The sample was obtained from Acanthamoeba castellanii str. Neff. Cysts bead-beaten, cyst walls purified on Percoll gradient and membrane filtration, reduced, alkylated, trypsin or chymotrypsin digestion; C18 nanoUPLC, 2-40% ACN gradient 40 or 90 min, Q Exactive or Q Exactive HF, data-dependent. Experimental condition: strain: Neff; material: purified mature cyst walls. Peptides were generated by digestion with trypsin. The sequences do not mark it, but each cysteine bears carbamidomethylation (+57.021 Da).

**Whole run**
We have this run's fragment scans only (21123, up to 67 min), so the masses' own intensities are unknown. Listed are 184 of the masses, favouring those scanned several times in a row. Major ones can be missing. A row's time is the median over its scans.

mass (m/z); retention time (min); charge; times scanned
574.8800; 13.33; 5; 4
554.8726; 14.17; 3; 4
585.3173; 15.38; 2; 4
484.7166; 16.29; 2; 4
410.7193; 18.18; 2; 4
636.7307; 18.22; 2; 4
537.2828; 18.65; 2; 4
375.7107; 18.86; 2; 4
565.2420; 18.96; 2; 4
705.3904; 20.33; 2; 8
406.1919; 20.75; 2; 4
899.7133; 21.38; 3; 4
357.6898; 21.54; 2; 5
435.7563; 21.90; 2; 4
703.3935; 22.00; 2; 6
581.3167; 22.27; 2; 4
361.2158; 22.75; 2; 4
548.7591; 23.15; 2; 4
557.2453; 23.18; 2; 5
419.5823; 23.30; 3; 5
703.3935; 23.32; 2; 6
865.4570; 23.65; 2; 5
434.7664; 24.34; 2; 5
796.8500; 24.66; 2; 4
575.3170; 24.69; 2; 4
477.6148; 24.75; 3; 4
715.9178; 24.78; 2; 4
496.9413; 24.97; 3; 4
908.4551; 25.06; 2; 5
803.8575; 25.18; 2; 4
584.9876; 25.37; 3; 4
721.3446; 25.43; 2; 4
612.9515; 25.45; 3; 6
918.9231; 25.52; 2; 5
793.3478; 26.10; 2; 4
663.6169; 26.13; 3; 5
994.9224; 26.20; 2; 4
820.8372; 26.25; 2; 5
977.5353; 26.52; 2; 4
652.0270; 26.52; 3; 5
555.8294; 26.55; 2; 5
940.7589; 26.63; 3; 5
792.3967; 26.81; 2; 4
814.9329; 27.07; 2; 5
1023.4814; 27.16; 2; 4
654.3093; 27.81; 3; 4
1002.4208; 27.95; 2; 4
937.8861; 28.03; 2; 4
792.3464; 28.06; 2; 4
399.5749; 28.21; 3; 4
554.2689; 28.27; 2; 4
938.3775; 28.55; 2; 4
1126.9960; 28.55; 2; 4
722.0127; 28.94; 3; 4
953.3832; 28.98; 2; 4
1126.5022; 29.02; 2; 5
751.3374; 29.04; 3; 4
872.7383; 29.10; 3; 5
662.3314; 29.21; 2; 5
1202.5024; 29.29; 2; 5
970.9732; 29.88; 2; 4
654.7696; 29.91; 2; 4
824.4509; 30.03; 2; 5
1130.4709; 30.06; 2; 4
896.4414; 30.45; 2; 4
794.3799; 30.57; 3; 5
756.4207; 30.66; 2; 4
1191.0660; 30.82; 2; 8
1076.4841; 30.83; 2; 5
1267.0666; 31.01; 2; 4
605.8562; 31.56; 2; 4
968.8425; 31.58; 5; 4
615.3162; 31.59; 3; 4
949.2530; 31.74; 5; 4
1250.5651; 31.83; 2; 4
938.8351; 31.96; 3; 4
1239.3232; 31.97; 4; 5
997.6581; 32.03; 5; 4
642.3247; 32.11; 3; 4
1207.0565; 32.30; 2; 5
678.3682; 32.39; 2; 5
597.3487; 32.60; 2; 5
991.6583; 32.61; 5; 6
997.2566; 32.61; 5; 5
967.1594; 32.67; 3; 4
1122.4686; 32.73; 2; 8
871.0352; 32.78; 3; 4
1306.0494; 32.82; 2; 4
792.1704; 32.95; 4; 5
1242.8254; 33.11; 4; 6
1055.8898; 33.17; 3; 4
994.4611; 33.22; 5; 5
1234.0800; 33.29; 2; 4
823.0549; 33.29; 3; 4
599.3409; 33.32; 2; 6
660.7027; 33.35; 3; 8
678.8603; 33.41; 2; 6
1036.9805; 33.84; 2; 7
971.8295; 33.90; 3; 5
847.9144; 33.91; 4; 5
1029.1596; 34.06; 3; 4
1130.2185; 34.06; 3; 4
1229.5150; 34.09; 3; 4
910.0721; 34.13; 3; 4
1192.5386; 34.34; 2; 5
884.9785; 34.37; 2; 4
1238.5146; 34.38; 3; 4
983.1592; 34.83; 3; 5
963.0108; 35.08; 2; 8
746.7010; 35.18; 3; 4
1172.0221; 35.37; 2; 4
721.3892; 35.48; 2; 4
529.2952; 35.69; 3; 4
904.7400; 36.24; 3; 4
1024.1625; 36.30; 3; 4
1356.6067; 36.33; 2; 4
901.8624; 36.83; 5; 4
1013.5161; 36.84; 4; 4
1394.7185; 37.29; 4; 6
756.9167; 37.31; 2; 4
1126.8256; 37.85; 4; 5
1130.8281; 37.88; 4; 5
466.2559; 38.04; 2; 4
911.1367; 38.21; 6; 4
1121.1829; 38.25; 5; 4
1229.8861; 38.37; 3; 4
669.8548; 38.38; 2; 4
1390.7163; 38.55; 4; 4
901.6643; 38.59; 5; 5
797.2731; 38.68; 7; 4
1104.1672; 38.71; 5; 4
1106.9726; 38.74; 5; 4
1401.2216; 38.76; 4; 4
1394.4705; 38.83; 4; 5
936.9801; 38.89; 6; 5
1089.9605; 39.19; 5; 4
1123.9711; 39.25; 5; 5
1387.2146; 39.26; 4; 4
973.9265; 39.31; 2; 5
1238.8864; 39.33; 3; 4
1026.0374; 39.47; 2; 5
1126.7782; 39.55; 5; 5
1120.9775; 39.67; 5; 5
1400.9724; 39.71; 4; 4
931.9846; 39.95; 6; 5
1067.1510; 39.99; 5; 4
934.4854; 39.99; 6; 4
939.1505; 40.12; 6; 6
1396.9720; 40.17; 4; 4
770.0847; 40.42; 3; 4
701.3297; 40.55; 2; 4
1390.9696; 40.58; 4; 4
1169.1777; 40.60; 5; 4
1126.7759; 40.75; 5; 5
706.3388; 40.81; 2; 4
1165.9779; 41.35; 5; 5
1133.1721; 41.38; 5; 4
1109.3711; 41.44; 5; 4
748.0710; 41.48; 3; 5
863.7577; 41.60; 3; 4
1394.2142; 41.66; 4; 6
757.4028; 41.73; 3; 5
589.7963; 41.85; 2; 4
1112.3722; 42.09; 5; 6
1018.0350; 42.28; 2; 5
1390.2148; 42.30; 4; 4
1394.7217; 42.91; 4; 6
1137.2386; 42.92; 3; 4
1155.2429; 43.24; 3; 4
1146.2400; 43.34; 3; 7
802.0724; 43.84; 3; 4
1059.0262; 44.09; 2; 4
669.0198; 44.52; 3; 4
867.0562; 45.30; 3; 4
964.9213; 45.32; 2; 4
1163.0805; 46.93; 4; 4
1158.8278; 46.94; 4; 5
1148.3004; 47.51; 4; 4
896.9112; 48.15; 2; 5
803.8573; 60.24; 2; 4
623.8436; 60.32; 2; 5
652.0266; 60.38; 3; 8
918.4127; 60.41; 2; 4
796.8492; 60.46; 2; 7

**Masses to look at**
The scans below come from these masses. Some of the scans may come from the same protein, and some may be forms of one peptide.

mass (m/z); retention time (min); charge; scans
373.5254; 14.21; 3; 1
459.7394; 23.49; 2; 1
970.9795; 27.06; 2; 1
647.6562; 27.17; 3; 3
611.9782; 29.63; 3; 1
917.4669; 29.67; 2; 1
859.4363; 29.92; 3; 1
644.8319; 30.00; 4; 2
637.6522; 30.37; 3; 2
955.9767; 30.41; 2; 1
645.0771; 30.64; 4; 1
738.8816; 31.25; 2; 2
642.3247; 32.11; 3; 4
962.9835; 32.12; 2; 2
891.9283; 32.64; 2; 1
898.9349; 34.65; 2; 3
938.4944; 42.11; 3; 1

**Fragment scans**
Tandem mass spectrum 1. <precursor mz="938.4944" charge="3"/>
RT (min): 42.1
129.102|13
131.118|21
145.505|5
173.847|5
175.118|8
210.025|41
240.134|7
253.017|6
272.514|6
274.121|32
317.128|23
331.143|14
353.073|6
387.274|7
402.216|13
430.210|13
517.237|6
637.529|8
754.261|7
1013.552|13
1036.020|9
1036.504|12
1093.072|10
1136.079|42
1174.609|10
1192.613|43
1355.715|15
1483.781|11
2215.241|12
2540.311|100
Matches:
1) LCGVLSLCDLAQKLNDNNLLGDLVR (confidence 0.90)
Source protein: CBS domain containing protein (ACA1_246090, L8GMN2)
Assigned peaks:
  175.118 y1
  274.121 b2
  317.128 int(CGV)
  331.143 b3
  387.274 y3
  402.216 a4
  430.210 b4
  1036.020 y18^2
  1136.079 y20^2
  1192.613 y21^2
  1355.715 y12
  2540.311 b23

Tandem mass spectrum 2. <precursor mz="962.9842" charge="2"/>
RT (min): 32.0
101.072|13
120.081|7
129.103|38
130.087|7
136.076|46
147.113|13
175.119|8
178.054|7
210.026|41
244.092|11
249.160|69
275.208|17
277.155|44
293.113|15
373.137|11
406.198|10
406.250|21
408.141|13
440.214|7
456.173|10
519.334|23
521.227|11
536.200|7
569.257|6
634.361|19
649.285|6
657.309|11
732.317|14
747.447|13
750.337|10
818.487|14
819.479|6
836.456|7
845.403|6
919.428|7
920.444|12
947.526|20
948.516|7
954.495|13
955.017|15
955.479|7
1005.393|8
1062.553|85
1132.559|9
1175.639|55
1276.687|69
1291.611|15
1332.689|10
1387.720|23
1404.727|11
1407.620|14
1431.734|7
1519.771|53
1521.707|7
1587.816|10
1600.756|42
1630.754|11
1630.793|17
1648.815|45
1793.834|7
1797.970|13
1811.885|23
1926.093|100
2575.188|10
Matches: none found

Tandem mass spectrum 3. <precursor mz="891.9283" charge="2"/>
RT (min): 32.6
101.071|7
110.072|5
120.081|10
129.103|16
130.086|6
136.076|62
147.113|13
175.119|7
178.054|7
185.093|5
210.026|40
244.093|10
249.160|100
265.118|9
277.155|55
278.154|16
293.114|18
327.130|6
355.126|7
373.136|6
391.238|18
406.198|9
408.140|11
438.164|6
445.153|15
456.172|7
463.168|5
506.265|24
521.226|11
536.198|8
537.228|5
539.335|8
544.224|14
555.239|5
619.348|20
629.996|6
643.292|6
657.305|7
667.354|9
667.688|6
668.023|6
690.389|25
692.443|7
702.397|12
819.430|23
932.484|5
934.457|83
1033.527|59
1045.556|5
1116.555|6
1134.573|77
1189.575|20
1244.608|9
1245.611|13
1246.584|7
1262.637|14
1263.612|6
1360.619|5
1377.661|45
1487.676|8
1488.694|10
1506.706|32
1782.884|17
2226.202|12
Matches:
1) IYEDQTVDEALDIMK (confidence 0.99)
Source protein: CBS domain containing protein (ACA1_246090, L8GMN2)
Assigned peaks:
  101.071 Q immonium
  129.103 y1-H2O
  130.086 y1-NH3
  136.076 Y immonium
  147.113 y1
  244.093 int(DQ)
  249.160 a2
  265.118 int(YE-CO)
  277.155 b2
  278.154 y2
  293.114 int(YE)
  355.126 int(EDQ-H2O)
  373.136 int(EDQ)
  391.238 y3
  406.198 b3
  408.140 int(YED)
  506.265 y4
  521.226 b4
  536.198 int(YEDQ)
  619.348 y5
  690.389 y6
  819.430 y7
  934.457 y8
  1033.527 y9
  1116.555 y10-H2O
  1134.573 y10
  1245.611 y11-NH3
  1262.637 y11
  1377.661 y12
  1506.706 y13

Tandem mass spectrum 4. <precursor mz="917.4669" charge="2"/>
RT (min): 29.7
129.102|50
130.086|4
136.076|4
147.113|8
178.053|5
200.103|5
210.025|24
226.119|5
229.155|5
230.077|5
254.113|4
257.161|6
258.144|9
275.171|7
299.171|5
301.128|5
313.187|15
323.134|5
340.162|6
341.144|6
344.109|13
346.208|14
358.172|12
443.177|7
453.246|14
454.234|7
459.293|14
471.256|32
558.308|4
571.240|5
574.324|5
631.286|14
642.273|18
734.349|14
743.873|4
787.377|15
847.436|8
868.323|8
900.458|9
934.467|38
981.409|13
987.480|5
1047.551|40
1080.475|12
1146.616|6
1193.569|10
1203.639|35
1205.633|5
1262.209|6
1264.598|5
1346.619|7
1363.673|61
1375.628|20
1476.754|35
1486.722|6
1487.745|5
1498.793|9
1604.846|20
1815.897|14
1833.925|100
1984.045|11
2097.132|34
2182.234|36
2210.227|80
Matches:
1) NDKLCGVLSLCDLAQK (confidence 0.99)
Source protein: CBS domain containing protein (ACA1_246090, L8GMN2)
Assigned peaks:
  129.102 y1-H2O
  130.086 y1-NH3
  147.113 y1
  200.103 int(AQ)
  230.077 b2
  257.161 y2-H2O
  258.144 y2-NH3
  275.171 y2
  313.187 int(LAQ)
  340.162 b3-H2O
  341.144 b3-NH3
  346.208 y3
  358.172 b3
  453.246 b4-H2O
  454.234 b4-NH3
  459.293 y4
  471.256 b4
  574.324 y5
  631.286 b5
  734.349 y6
  787.377 b7
  847.436 y7
  900.458 b8
  934.467 y8
  1047.551 y9
  1146.616 y10
  1203.639 y11
  1363.673 y12
  1375.628 b12
  1476.754 y13
  1604.846 y14
  1833.925 precursor

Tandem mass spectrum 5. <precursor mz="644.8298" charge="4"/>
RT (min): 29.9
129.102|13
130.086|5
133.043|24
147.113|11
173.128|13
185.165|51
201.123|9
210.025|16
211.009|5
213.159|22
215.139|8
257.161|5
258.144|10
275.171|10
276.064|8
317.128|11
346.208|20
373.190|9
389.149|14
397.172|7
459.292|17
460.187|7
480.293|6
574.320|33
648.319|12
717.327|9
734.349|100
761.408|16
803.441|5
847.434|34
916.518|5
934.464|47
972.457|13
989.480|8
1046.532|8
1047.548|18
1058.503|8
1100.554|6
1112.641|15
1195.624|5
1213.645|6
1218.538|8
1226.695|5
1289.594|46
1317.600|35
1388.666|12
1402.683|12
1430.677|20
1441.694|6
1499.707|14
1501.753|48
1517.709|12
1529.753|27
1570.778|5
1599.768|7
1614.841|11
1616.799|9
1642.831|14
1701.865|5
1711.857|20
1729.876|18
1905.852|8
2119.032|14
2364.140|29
Relative to scan 4, this peptide measures about 742.37 Da heavier. Recurring here: that scan's y2, y3, y4, y5, y6, y7, y8 and y9. Moved by the same mass: scan 4's b2 to 972.457 (b8 here), b3 to 1100.554 (b9 here), b4 to 1213.645 (b10 here), b7 to 1529.753 (b13 here), b8 to 1642.831 (b14 here).
Matches:
1) LVCVDRNDKLCGVLSLCDLAQK (confidence 0.99)
Source protein: CBS domain containing protein (ACA1_246090, L8GMN2)
Assigned peaks:
  129.102 y1-H2O
  130.086 y1-NH3
  133.043 C(cam) immonium
  147.113 y1
  173.128 int(LS-CO)
  185.165 a2
  201.123 int(LS)
  213.159 b2
  257.161 y2-H2O
  258.144 y2-NH3
  275.171 y2
  276.064 int(CD)
  317.128 int(CGV)
  346.208 y3
  373.190 b3
  389.149 int(LCD)
  459.292 y4
  460.187 int(CDLA)
  574.320 y5
  717.327 y6-NH3
  734.349 y6
  847.434 y7
  934.464 y8
  972.457 b8
  1047.548 y9
  1100.554 b9
  1195.624 b10-H2O
  1213.645 b10
  1402.683 a12
  1430.677 b12
  1501.753 a13
  1529.753 b13
  1614.841 a14
  1642.831 b14
  1701.865 y15-H2O
  1711.857 b15-H2O
  1729.876 b15
  2364.140 y20

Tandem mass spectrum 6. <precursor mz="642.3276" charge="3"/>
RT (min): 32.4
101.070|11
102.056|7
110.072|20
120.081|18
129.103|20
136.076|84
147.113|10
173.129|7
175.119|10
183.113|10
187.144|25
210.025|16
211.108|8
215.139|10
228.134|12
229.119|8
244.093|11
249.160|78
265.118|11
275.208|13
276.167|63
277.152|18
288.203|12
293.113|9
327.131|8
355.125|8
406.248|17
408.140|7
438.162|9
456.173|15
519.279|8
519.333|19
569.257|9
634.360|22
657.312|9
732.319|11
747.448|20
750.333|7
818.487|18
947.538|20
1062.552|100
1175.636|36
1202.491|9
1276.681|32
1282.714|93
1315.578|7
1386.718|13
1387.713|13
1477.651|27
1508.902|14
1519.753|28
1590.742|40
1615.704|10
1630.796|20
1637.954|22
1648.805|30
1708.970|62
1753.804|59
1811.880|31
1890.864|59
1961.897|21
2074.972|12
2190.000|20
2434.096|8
Matches: unknown

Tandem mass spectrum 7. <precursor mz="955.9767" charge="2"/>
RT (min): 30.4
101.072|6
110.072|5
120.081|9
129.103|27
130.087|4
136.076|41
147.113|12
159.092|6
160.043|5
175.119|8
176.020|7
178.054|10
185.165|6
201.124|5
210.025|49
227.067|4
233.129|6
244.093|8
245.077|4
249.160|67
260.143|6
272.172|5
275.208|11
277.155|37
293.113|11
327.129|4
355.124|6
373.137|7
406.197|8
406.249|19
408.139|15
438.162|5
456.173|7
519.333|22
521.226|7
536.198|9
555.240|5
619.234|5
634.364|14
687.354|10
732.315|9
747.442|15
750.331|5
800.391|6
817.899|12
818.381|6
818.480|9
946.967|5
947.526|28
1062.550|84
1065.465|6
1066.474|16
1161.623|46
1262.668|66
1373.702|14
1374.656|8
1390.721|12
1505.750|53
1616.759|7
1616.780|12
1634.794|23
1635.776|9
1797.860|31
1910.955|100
Against scan 3, the neutral mass is about 128.10 Da heavier. Recurring here: scan 3's b2, b3, b4 and y1. Moved by the same mass: that scan's y2 to 406.249 (y3 here), y3 to 519.333 (y4 here), y4 to 634.364 (y5 here), y5 to 747.442 (y6 here), y6 to 818.480 (y7 here).
Matches:
1) IYEDQTVDEALDIMKK (confidence 0.99)
Source protein: CBS domain containing protein (ACA1_246090, L8GMN2)
Assigned peaks:
  101.072 Q immonium
  129.103 y1-H2O
  130.087 y1-NH3
  136.076 Y immonium
  147.113 y1
  201.124 int(TV)
  227.067 int(ED-H2O)
  244.093 int(DQ)
  245.077 int(ED)
  249.160 a2
  260.143 int(MK)
  275.208 y2
  277.155 b2
  293.113 int(YE)
  355.124 int(EDQ-H2O)
  373.137 int(EDQ)
  406.197 b3
  406.249 y3
  408.139 int(YED)
  519.333 y4
  521.226 b4
  536.198 int(YEDQ)
  634.364 y5
  687.354 y12-NH3^2
  732.315 b6-H2O
  747.442 y6
  750.331 b6
  817.899 y14^2
  818.480 y7
  946.967 precursor-H2O^2
  947.526 y8
  1062.550 y9
  1161.623 y10
  1262.668 y11
  1373.702 y12-NH3
  1390.721 y12
  1505.750 y13
  1616.780 y14-H2O
  1634.794 y14
  1797.860 y15
  1910.955 precursor

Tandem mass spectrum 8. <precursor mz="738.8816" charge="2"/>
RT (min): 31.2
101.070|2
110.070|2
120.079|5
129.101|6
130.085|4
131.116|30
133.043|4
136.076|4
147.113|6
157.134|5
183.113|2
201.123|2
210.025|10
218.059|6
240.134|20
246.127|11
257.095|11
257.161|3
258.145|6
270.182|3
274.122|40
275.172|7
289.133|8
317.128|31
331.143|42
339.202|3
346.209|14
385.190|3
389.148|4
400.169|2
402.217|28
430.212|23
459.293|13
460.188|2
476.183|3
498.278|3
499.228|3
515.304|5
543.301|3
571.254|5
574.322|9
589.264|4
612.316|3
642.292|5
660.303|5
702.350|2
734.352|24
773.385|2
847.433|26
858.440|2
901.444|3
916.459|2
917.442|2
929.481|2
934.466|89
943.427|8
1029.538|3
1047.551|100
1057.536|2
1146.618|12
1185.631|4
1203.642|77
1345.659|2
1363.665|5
Relative to scan 4, the neutral mass is about 357.17 Da lighter. Shared peaks include that scan's y5, y6, y7, y8, y9, y10, y11 and y12. Moved by the same mass: scan 4's b5 to 274.122 (b2 here), b7 to 430.212 (b4 here), b8 to 543.301 (b5 here).
Matches:
1) LCGVLSLCDLAQK (confidence 0.99)
Source protein: CBS domain containing protein (ACA1_246090, L8GMN2)
Assigned peaks:
  101.070 Q immonium
  129.101 y1-H2O
  130.085 y1-NH3
  133.043 C(cam) immonium
  147.113 y1
  183.113 int(LS-H2O)
  201.123 int(LS)
  218.059 int(CG)
  246.127 a2
  257.161 y2-H2O
  258.145 y2-NH3
  270.182 int(GVL)
  274.122 b2
  275.172 y2
  317.128 int(CGV)
  331.143 b3
  346.209 y3
  389.148 int(LCD)
  402.217 a4
  430.212 b4
  459.293 y4
  460.188 int(CDLA)
  476.183 int(SLCD)
  515.304 a5
  543.301 b5
  574.322 y5
  612.316 b6-H2O
  734.352 y6
  847.433 y7
  916.459 y8-H2O
  917.442 y8-NH3
  934.466 y8
  1029.538 y9-H2O
  1047.551 y9
  1146.618 y10
  1185.631 y11-H2O
  1203.642 y11
  1345.659 y12-H2O
  1363.665 y12

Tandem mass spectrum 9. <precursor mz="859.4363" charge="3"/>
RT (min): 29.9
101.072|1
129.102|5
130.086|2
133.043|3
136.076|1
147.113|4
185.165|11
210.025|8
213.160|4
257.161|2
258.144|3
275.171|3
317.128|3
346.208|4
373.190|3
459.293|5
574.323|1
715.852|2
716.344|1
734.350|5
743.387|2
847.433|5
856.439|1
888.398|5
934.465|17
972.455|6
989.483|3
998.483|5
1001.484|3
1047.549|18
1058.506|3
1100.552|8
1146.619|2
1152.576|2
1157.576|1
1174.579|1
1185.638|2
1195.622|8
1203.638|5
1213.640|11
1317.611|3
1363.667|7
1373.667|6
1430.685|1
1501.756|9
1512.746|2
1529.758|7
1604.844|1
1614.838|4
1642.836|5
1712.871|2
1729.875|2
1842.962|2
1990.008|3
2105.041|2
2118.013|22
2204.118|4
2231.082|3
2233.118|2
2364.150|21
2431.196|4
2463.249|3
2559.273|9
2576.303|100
The same neutral mass as scan 5, at another charge and at about the same time. Recurring here: that scan's y3, y4, y5, y6, y7, y8, y9 and y20.
Matches:
1) LVCVDRNDKLCGVLSLCDLAQK (confidence 0.99)
Source protein: CBS domain containing protein (ACA1_246090, L8GMN2)
Assigned peaks:
  101.072 Q immonium
  129.102 y1-H2O
  130.086 y1-NH3
  133.043 C(cam) immonium
  147.113 y1
  185.165 a2
  213.160 b2
  257.161 y2-H2O
  258.144 y2-NH3
  275.171 y2
  317.128 int(CGV)
  346.208 y3
  373.190 b3
  459.293 y4
  574.323 y5
  715.852 b12^2
  716.344 y6-H2O
  734.350 y6
  743.387 b6
  847.433 y7
  856.439 b15-H2O^2
  934.465 y8
  972.455 b8
  1047.549 y9
  1100.552 b9
  1146.619 y10
  1185.638 y11-H2O
  1195.622 b10-H2O
  1203.638 y11
  1213.640 b10
  1363.667 y12
  1373.667 b11
  1430.685 b12
  1501.756 a13
  1529.758 b13
  1604.844 y14
  1614.838 a14
  1642.836 b14
  1729.875 b15
  1842.962 b16
  1990.008 y17
  2105.041 y18
  2118.013 b18
  2204.118 y19
  2231.082 b19
  2364.150 y20
  2576.303 precursor

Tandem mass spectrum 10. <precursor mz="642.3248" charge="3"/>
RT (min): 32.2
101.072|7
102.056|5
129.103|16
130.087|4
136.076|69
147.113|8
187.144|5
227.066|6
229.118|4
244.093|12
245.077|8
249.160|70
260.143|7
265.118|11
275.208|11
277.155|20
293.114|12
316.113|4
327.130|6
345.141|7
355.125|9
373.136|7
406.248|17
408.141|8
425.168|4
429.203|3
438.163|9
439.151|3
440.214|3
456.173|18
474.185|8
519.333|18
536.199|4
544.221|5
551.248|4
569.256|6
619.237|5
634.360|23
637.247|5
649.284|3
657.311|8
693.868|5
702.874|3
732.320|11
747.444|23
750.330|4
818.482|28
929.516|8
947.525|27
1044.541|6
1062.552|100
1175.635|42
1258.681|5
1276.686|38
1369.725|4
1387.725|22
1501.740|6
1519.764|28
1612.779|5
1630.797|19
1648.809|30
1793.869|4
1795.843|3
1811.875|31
Matches: no peptide assigned

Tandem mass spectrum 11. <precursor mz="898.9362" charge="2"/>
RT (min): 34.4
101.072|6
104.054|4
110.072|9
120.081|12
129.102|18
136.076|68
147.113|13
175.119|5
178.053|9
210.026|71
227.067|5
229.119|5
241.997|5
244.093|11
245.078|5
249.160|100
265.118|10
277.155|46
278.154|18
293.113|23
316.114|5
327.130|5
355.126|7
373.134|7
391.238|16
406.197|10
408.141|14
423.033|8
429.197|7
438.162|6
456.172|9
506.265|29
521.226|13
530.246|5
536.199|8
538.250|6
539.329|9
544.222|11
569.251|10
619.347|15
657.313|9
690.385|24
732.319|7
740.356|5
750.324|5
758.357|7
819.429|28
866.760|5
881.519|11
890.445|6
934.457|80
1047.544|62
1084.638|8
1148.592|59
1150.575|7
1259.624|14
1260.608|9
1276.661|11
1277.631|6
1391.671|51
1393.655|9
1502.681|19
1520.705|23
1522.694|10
Matches: none found

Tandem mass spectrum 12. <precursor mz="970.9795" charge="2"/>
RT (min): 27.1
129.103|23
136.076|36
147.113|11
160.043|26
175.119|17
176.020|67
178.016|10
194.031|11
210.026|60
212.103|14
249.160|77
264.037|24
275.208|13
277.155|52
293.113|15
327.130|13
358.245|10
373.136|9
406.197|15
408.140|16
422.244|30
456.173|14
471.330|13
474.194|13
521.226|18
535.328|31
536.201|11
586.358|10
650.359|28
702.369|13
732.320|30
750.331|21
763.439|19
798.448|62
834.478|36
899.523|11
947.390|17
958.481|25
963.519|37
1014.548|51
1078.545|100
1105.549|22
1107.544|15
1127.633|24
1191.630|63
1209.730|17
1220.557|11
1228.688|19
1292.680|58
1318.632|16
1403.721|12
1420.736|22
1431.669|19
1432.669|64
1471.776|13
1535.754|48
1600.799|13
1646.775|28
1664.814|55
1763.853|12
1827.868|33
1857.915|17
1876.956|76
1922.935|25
Matches: not identified

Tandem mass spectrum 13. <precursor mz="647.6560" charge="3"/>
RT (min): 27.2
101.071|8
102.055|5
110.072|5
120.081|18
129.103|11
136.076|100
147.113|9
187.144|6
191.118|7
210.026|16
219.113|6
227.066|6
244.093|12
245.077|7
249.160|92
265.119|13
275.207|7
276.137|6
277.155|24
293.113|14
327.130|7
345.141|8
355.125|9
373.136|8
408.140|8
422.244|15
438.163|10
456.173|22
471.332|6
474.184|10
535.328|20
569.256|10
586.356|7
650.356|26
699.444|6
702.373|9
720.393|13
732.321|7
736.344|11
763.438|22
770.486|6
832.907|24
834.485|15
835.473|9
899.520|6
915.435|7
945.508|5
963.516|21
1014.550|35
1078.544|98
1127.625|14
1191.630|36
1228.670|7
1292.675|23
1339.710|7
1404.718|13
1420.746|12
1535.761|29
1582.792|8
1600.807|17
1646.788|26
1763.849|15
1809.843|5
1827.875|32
Matches: no confident match

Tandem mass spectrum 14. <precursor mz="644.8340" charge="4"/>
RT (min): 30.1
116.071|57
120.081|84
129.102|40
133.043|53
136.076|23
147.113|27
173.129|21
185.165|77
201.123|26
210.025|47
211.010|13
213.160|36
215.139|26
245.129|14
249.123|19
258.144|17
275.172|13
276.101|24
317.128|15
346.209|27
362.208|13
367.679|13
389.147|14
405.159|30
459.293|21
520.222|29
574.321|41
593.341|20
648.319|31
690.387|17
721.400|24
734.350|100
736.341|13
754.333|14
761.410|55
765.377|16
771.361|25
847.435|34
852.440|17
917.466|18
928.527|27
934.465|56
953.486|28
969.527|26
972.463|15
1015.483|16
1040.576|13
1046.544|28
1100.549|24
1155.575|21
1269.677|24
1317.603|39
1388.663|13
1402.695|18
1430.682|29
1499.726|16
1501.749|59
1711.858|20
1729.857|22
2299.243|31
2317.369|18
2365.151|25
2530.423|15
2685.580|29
Same precursor as scan 5 and at about the same time. The peaks in common include that scan's y1, y2, y3, y4, y5, y6, y7 and y8.
Matches:
1) LVCVDRNDKLCGVLSLCDLAQK (confidence 0.90)
Source protein: CBS domain containing protein (ACA1_246090, L8GMN2)
Assigned peaks:
  129.102 y1-H2O
  133.043 C(cam) immonium
  147.113 y1
  185.165 a2
  213.160 b2
  258.144 y2-NH3
  275.172 y2
  317.128 int(CGV)
  346.209 y3
  367.679 y6^2
  389.147 int(LCD)
  459.293 y4
  574.321 y5
  734.350 y6
  765.377 b13^2
  847.435 y7
  917.466 y16^2
  934.465 y8
  972.463 b8
  1100.549 b9
  1402.695 a12
  1430.682 b12
  1711.858 b15-H2O

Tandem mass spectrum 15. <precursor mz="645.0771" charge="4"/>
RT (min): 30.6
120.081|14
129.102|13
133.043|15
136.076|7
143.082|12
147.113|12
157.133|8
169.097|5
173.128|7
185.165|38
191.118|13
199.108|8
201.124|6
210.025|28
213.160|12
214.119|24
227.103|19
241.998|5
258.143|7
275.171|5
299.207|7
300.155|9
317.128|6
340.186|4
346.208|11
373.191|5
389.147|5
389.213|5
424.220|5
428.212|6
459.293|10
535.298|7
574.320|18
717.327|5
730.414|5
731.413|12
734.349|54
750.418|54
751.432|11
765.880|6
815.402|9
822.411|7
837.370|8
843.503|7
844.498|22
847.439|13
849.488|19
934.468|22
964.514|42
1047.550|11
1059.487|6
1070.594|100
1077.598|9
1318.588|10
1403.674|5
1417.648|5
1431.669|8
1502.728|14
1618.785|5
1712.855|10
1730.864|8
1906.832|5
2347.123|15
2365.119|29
Relative to scan 14, this peptide measures about 0.97 Da heavier. Shared peaks include scan 14's y1, y2, y3, y4, y5, y6, y7 and y8. Moved by the same mass, divided by the ion's charge: that scan's b12 to 1431.669, b13^2 to 765.880.
Matches:
1) LVCVDRN(deam)DKLCGVLSLCDLAQK (confidence 0.90)
Source protein: CBS domain containing protein (ACA1_246090, L8GMN2)
Assigned peaks:
  129.102 y1-H2O
  133.043 C(cam) immonium
  147.113 y1
  185.165 a2
  213.160 b2
  258.143 y2-NH3
  275.171 y2
  300.155 int(DLA)
  317.128 int(CGV)
  346.208 y3
  373.191 b3
  389.147 int(LCD)
  424.220 y7^2
  428.212 int(DLAQ)
  459.293 y4
  574.320 y5
  717.327 y6-NH3
  734.349 y6
  765.880 b13^2
  822.411 b14^2
  847.439 y7
  934.468 y8
  1047.550 y9
  1403.674 a12
  1431.669 b12
  1712.855 b15-H2O
  1730.864 b15
  2347.123 y20-H2O
  2365.119 y20

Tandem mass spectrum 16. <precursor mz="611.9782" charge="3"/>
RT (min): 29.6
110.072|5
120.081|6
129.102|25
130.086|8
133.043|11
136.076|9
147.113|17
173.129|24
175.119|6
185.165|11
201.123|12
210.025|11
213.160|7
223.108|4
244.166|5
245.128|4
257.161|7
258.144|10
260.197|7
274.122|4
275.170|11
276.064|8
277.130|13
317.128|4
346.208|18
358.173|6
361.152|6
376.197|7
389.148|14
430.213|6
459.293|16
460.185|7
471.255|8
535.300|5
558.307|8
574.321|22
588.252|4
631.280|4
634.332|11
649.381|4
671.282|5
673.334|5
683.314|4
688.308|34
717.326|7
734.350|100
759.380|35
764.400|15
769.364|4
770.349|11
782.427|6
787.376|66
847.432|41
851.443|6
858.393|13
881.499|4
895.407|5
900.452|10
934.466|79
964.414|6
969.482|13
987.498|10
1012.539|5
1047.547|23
The same neutral mass as scan 4, in a different charge state and at about the same time. The peaks in common include that scan's y2, y3, y4, y5, y6, y7, y8 and y9.
Matches:
1) NDKLCGVLSLCDLAQK (confidence 0.99)
Source protein: CBS domain containing protein (ACA1_246090, L8GMN2)
Assigned peaks:
  129.102 y1-H2O
  130.086 y1-NH3
  133.043 C(cam) immonium
  147.113 y1
  173.129 int(LS-CO)
  185.165 int(VL-CO)
  201.123 int(LS)
  213.160 int(VL)
  257.161 y2-H2O
  258.144 y2-NH3
  274.122 int(LC)
  275.170 y2
  276.064 int(CD)
  317.128 int(CGV)
  346.208 y3
  358.173 b3
  361.152 int(SLC)
  389.148 int(LCD)
  430.213 int(LCGV)
  459.293 y4
  460.185 int(CDLA)
  471.255 b4
  574.321 y5
  631.280 b5
  671.282 b6-NH3
  673.334 y12-H2O^2
  688.308 b6
  717.326 y6-NH3
  734.350 y6
  759.380 a7
  769.364 b7-H2O
  770.349 b7-NH3
  787.376 b7
  847.432 y7
  851.443 y15-H2O^2
  900.452 b8
  934.466 y8
  969.482 b9-H2O
  987.498 b9
  1047.547 y9

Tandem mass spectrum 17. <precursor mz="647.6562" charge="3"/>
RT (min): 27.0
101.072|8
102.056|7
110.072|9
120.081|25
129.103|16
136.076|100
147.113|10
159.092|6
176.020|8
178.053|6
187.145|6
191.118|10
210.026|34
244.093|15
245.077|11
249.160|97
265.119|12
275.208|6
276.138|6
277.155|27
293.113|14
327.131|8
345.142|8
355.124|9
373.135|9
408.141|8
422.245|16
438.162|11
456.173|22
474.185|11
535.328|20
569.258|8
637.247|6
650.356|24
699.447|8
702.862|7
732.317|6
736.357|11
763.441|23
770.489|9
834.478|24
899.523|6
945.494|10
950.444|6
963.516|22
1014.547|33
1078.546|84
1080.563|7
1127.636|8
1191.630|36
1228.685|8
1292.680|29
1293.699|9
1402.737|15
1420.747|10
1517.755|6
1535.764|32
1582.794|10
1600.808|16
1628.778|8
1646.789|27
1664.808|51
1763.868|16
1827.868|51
Matches: not identified

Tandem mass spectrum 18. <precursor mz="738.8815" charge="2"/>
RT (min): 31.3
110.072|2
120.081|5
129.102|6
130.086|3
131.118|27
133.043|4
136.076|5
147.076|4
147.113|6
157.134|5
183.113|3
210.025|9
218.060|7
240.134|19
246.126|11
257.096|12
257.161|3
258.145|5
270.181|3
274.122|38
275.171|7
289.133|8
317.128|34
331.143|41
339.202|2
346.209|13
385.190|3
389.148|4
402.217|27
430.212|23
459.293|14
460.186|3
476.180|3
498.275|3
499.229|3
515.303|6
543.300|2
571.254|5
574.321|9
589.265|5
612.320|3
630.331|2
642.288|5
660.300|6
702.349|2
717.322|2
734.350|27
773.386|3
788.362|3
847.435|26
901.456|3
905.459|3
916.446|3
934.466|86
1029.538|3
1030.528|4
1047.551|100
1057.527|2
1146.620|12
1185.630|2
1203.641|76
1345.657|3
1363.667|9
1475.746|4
The same precursor as scan 8 and at about the same time. The peaks in common include scan 8's y5, y6, y7, y8, y9, y10, y11 and y12.
Matches:
1) LCGVLSLCDLAQK (confidence 0.99)
Source protein: CBS domain containing protein (ACA1_246090, L8GMN2)
Assigned peaks:
  129.102 y1-H2O
  130.086 y1-NH3
  133.043 C(cam) immonium
  147.113 y1
  218.060 int(CG)
  246.126 a2
  257.161 y2-H2O
  258.145 y2-NH3
  270.181 int(GVL)
  274.122 b2
  275.171 y2
  317.128 int(CGV)
  331.143 b3
  346.209 y3
  389.148 int(LCD)
  402.217 a4
  430.212 b4
  459.293 y4
  460.186 int(CDLA)
  476.180 int(SLCD)
  515.303 a5
  543.300 b5
  574.321 y5
  612.320 b6-H2O
  630.331 b6
  717.322 y6-NH3
  734.350 y6
  847.435 y7
  934.466 y8
  1029.538 y9-H2O
  1030.528 y9-NH3
  1047.551 y9
  1146.620 y10
  1185.630 y11-H2O
  1203.641 y11
  1345.657 y12-H2O
  1363.667 y12

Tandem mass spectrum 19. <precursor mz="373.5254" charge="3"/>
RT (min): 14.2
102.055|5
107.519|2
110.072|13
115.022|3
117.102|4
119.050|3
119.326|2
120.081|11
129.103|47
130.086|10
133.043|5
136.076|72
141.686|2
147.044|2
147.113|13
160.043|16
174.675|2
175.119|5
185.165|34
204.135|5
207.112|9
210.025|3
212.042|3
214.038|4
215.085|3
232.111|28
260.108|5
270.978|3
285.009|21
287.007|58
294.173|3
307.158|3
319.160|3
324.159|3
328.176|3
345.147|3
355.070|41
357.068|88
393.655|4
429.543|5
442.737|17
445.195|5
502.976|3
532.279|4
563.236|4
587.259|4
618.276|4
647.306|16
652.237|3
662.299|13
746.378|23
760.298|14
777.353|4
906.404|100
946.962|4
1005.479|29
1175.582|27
Compared with scan 9, this peptide measures about 1457.73 Da lighter. Recurring here: that scan's y1. Moved by the same mass: that scan's y17 to 532.279 (y4 here), y18 to 647.306 (y5 here), y19 to 746.378 (y6 here), y20 to 906.404 (y7 here).
Matches:
1) LVCVDRNDK (confidence 0.99)
Source protein: CBS domain containing protein (ACA1_246090, L8GMN2)
Assigned peaks:
  129.103 y1-H2O
  130.086 y1-NH3
  133.043 C(cam) immonium
  147.113 y1
  185.165 a2
  324.159 y5^2
  445.195 y7-NH3^2
  532.279 y4
  647.306 y5
  746.378 y6
  906.404 y7
  1005.479 y8

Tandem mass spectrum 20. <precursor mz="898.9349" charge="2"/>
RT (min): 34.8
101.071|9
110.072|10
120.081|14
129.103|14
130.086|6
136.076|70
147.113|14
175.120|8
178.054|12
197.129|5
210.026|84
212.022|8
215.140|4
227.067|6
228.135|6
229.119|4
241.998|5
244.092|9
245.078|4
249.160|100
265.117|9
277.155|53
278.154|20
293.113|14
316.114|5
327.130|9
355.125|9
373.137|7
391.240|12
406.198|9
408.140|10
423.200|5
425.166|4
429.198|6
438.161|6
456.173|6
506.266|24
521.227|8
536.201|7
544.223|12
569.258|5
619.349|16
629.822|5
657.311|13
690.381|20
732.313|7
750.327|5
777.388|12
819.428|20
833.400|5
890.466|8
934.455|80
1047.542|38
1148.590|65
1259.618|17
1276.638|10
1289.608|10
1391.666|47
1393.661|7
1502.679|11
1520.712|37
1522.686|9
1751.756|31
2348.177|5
Matches: not identified

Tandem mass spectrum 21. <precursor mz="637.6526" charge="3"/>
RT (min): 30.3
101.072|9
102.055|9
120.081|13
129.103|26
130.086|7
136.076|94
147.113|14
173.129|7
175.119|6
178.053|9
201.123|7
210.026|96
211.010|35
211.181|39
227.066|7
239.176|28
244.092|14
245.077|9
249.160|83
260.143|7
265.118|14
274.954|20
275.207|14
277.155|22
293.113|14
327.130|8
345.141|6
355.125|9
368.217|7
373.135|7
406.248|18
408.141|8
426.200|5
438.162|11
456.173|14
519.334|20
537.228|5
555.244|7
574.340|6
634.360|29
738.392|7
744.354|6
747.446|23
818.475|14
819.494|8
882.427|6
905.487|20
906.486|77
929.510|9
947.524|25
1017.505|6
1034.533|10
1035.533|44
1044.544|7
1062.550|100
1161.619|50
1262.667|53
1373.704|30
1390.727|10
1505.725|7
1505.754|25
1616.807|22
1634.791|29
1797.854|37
Same neutral mass as scan 7, in a different charge state and at about the same time. Shared peaks include that scan's y8, y9, y10, y11, y12, y13, y14 and y15.
Matches:
1) IYEDQTVDEALDIMKK (confidence 0.99)
Source protein: CBS domain containing protein (ACA1_246090, L8GMN2)
Assigned peaks:
  101.072 Q immonium
  102.055 E immonium
  129.103 y1-H2O
  130.086 y1-NH3
  136.076 Y immonium
  147.113 y1
  173.129 int(TV-CO)
  201.123 int(TV)
  227.066 int(ED-H2O)
  244.092 int(DQ)
  245.077 int(ED)
  249.160 a2
  260.143 int(MK)
  265.118 int(YE-CO)
  275.207 y2
  277.155 b2
  293.113 int(YE)
  327.130 int(DQT-H2O)
  345.141 int(DQT)
  355.125 int(EDQ-H2O)
  373.135 int(EDQ)
  406.248 y3
  408.141 int(YED)
  519.334 y4
  634.360 y5
  747.446 y6
  818.475 y7
  929.510 y8-H2O
  947.524 y8
  1044.544 y9-H2O
  1062.550 y9
  1161.619 y10
  1262.667 y11
  1373.704 y12-NH3
  1390.727 y12
  1505.754 y13
  1634.791 y14
  1797.854 y15

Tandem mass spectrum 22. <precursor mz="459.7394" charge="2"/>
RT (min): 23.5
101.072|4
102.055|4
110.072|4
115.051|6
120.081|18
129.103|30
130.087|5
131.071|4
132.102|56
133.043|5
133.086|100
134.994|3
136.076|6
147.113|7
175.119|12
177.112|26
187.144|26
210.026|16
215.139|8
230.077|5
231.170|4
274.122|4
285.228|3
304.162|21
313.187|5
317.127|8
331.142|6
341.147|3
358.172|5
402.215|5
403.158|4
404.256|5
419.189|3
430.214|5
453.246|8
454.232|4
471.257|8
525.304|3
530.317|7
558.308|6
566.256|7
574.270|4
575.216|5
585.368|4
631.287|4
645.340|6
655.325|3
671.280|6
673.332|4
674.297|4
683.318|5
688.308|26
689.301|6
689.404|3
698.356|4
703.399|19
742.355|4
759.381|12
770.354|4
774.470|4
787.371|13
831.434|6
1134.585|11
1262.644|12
Relative to scan 16, this peptide measures about 915.45 Da lighter. The peaks in common include that scan's b3, b4, b5, b6 and b7. Moved by the same mass: that scan's y9 to 132.102 (y1 here).
Matches:
1) NDKLCGVL (confidence 0.99)
Source protein: CBS domain containing protein (ACA1_246090, L8GMN2)
Assigned peaks:
  132.102 y1
  133.043 C(cam) immonium
  230.077 b2
  231.170 y2
  317.127 int(CGV)
  331.142 int(LCG)
  341.147 b3-NH3
  358.172 b3
  402.215 int(KLC)
  430.214 y4-H2O
  453.246 b4-H2O
  454.232 b4-NH3
  471.257 b4
  631.287 b5
  671.280 b6-NH3
  688.308 b6
  689.404 y6
  759.381 a7
  770.354 b7-NH3
  787.371 b7

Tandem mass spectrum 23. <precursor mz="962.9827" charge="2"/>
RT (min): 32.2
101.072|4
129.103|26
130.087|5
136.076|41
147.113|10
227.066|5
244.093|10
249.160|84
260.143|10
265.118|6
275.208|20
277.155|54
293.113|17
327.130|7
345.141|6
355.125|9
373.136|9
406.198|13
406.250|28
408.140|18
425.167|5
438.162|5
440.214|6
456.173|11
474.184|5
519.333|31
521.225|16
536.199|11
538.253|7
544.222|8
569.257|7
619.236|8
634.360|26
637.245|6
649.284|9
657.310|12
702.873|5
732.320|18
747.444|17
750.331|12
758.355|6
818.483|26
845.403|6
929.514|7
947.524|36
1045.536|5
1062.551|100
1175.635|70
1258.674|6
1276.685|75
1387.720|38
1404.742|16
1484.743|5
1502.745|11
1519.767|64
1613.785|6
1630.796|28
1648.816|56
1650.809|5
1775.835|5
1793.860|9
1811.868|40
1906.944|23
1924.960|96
Matches: unassigned

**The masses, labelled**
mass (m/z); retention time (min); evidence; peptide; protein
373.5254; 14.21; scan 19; LVCVDRNDK; CBS domain containing protein (L8GMN2)
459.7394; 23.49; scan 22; NDKLCGVL; CBS domain containing protein (L8GMN2)
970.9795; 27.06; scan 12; unassigned; -
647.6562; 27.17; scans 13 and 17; unassigned; -
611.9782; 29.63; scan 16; NDKLCGVLSLCDLAQK; CBS domain containing protein (L8GMN2)
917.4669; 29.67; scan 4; NDKLCGVLSLCDLAQK; CBS domain containing protein (L8GMN2)
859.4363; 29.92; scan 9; LVCVDRNDKLCGVLSLCDLAQK; CBS domain containing protein (L8GMN2)
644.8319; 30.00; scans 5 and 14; LVCVDRNDKLCGVLSLCDLAQK; CBS domain containing protein (L8GMN2)
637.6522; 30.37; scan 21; IYEDQTVDEALDIMKK; CBS domain containing protein (L8GMN2)
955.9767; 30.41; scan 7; IYEDQTVDEALDIMKK; CBS domain containing protein (L8GMN2)
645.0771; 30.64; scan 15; LVCVDRN(deam)DKLCGVLSLCDLAQK; CBS domain containing protein (L8GMN2)
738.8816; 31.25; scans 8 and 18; LCGVLSLCDLAQK; CBS domain containing protein (L8GMN2)
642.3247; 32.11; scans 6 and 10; unassigned; -
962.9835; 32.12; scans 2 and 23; unassigned; -
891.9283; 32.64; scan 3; IYEDQTVDEALDIMK; CBS domain containing protein (L8GMN2)
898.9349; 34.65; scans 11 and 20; unassigned; -
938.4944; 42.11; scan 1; LCGVLSLCDLAQKLNDNNLLGDLVR; CBS domain containing protein (L8GMN2)

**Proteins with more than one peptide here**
- Scans 1, 3, 4, 5, 7, 8, 9, 14, 15, 16, 18, 19, 21 and 22: 8 peptides of CBS domain containing protein (ACA1_246090, L8GMN2). These scans cover residues 84-99 and 105-138 of its 149 residues.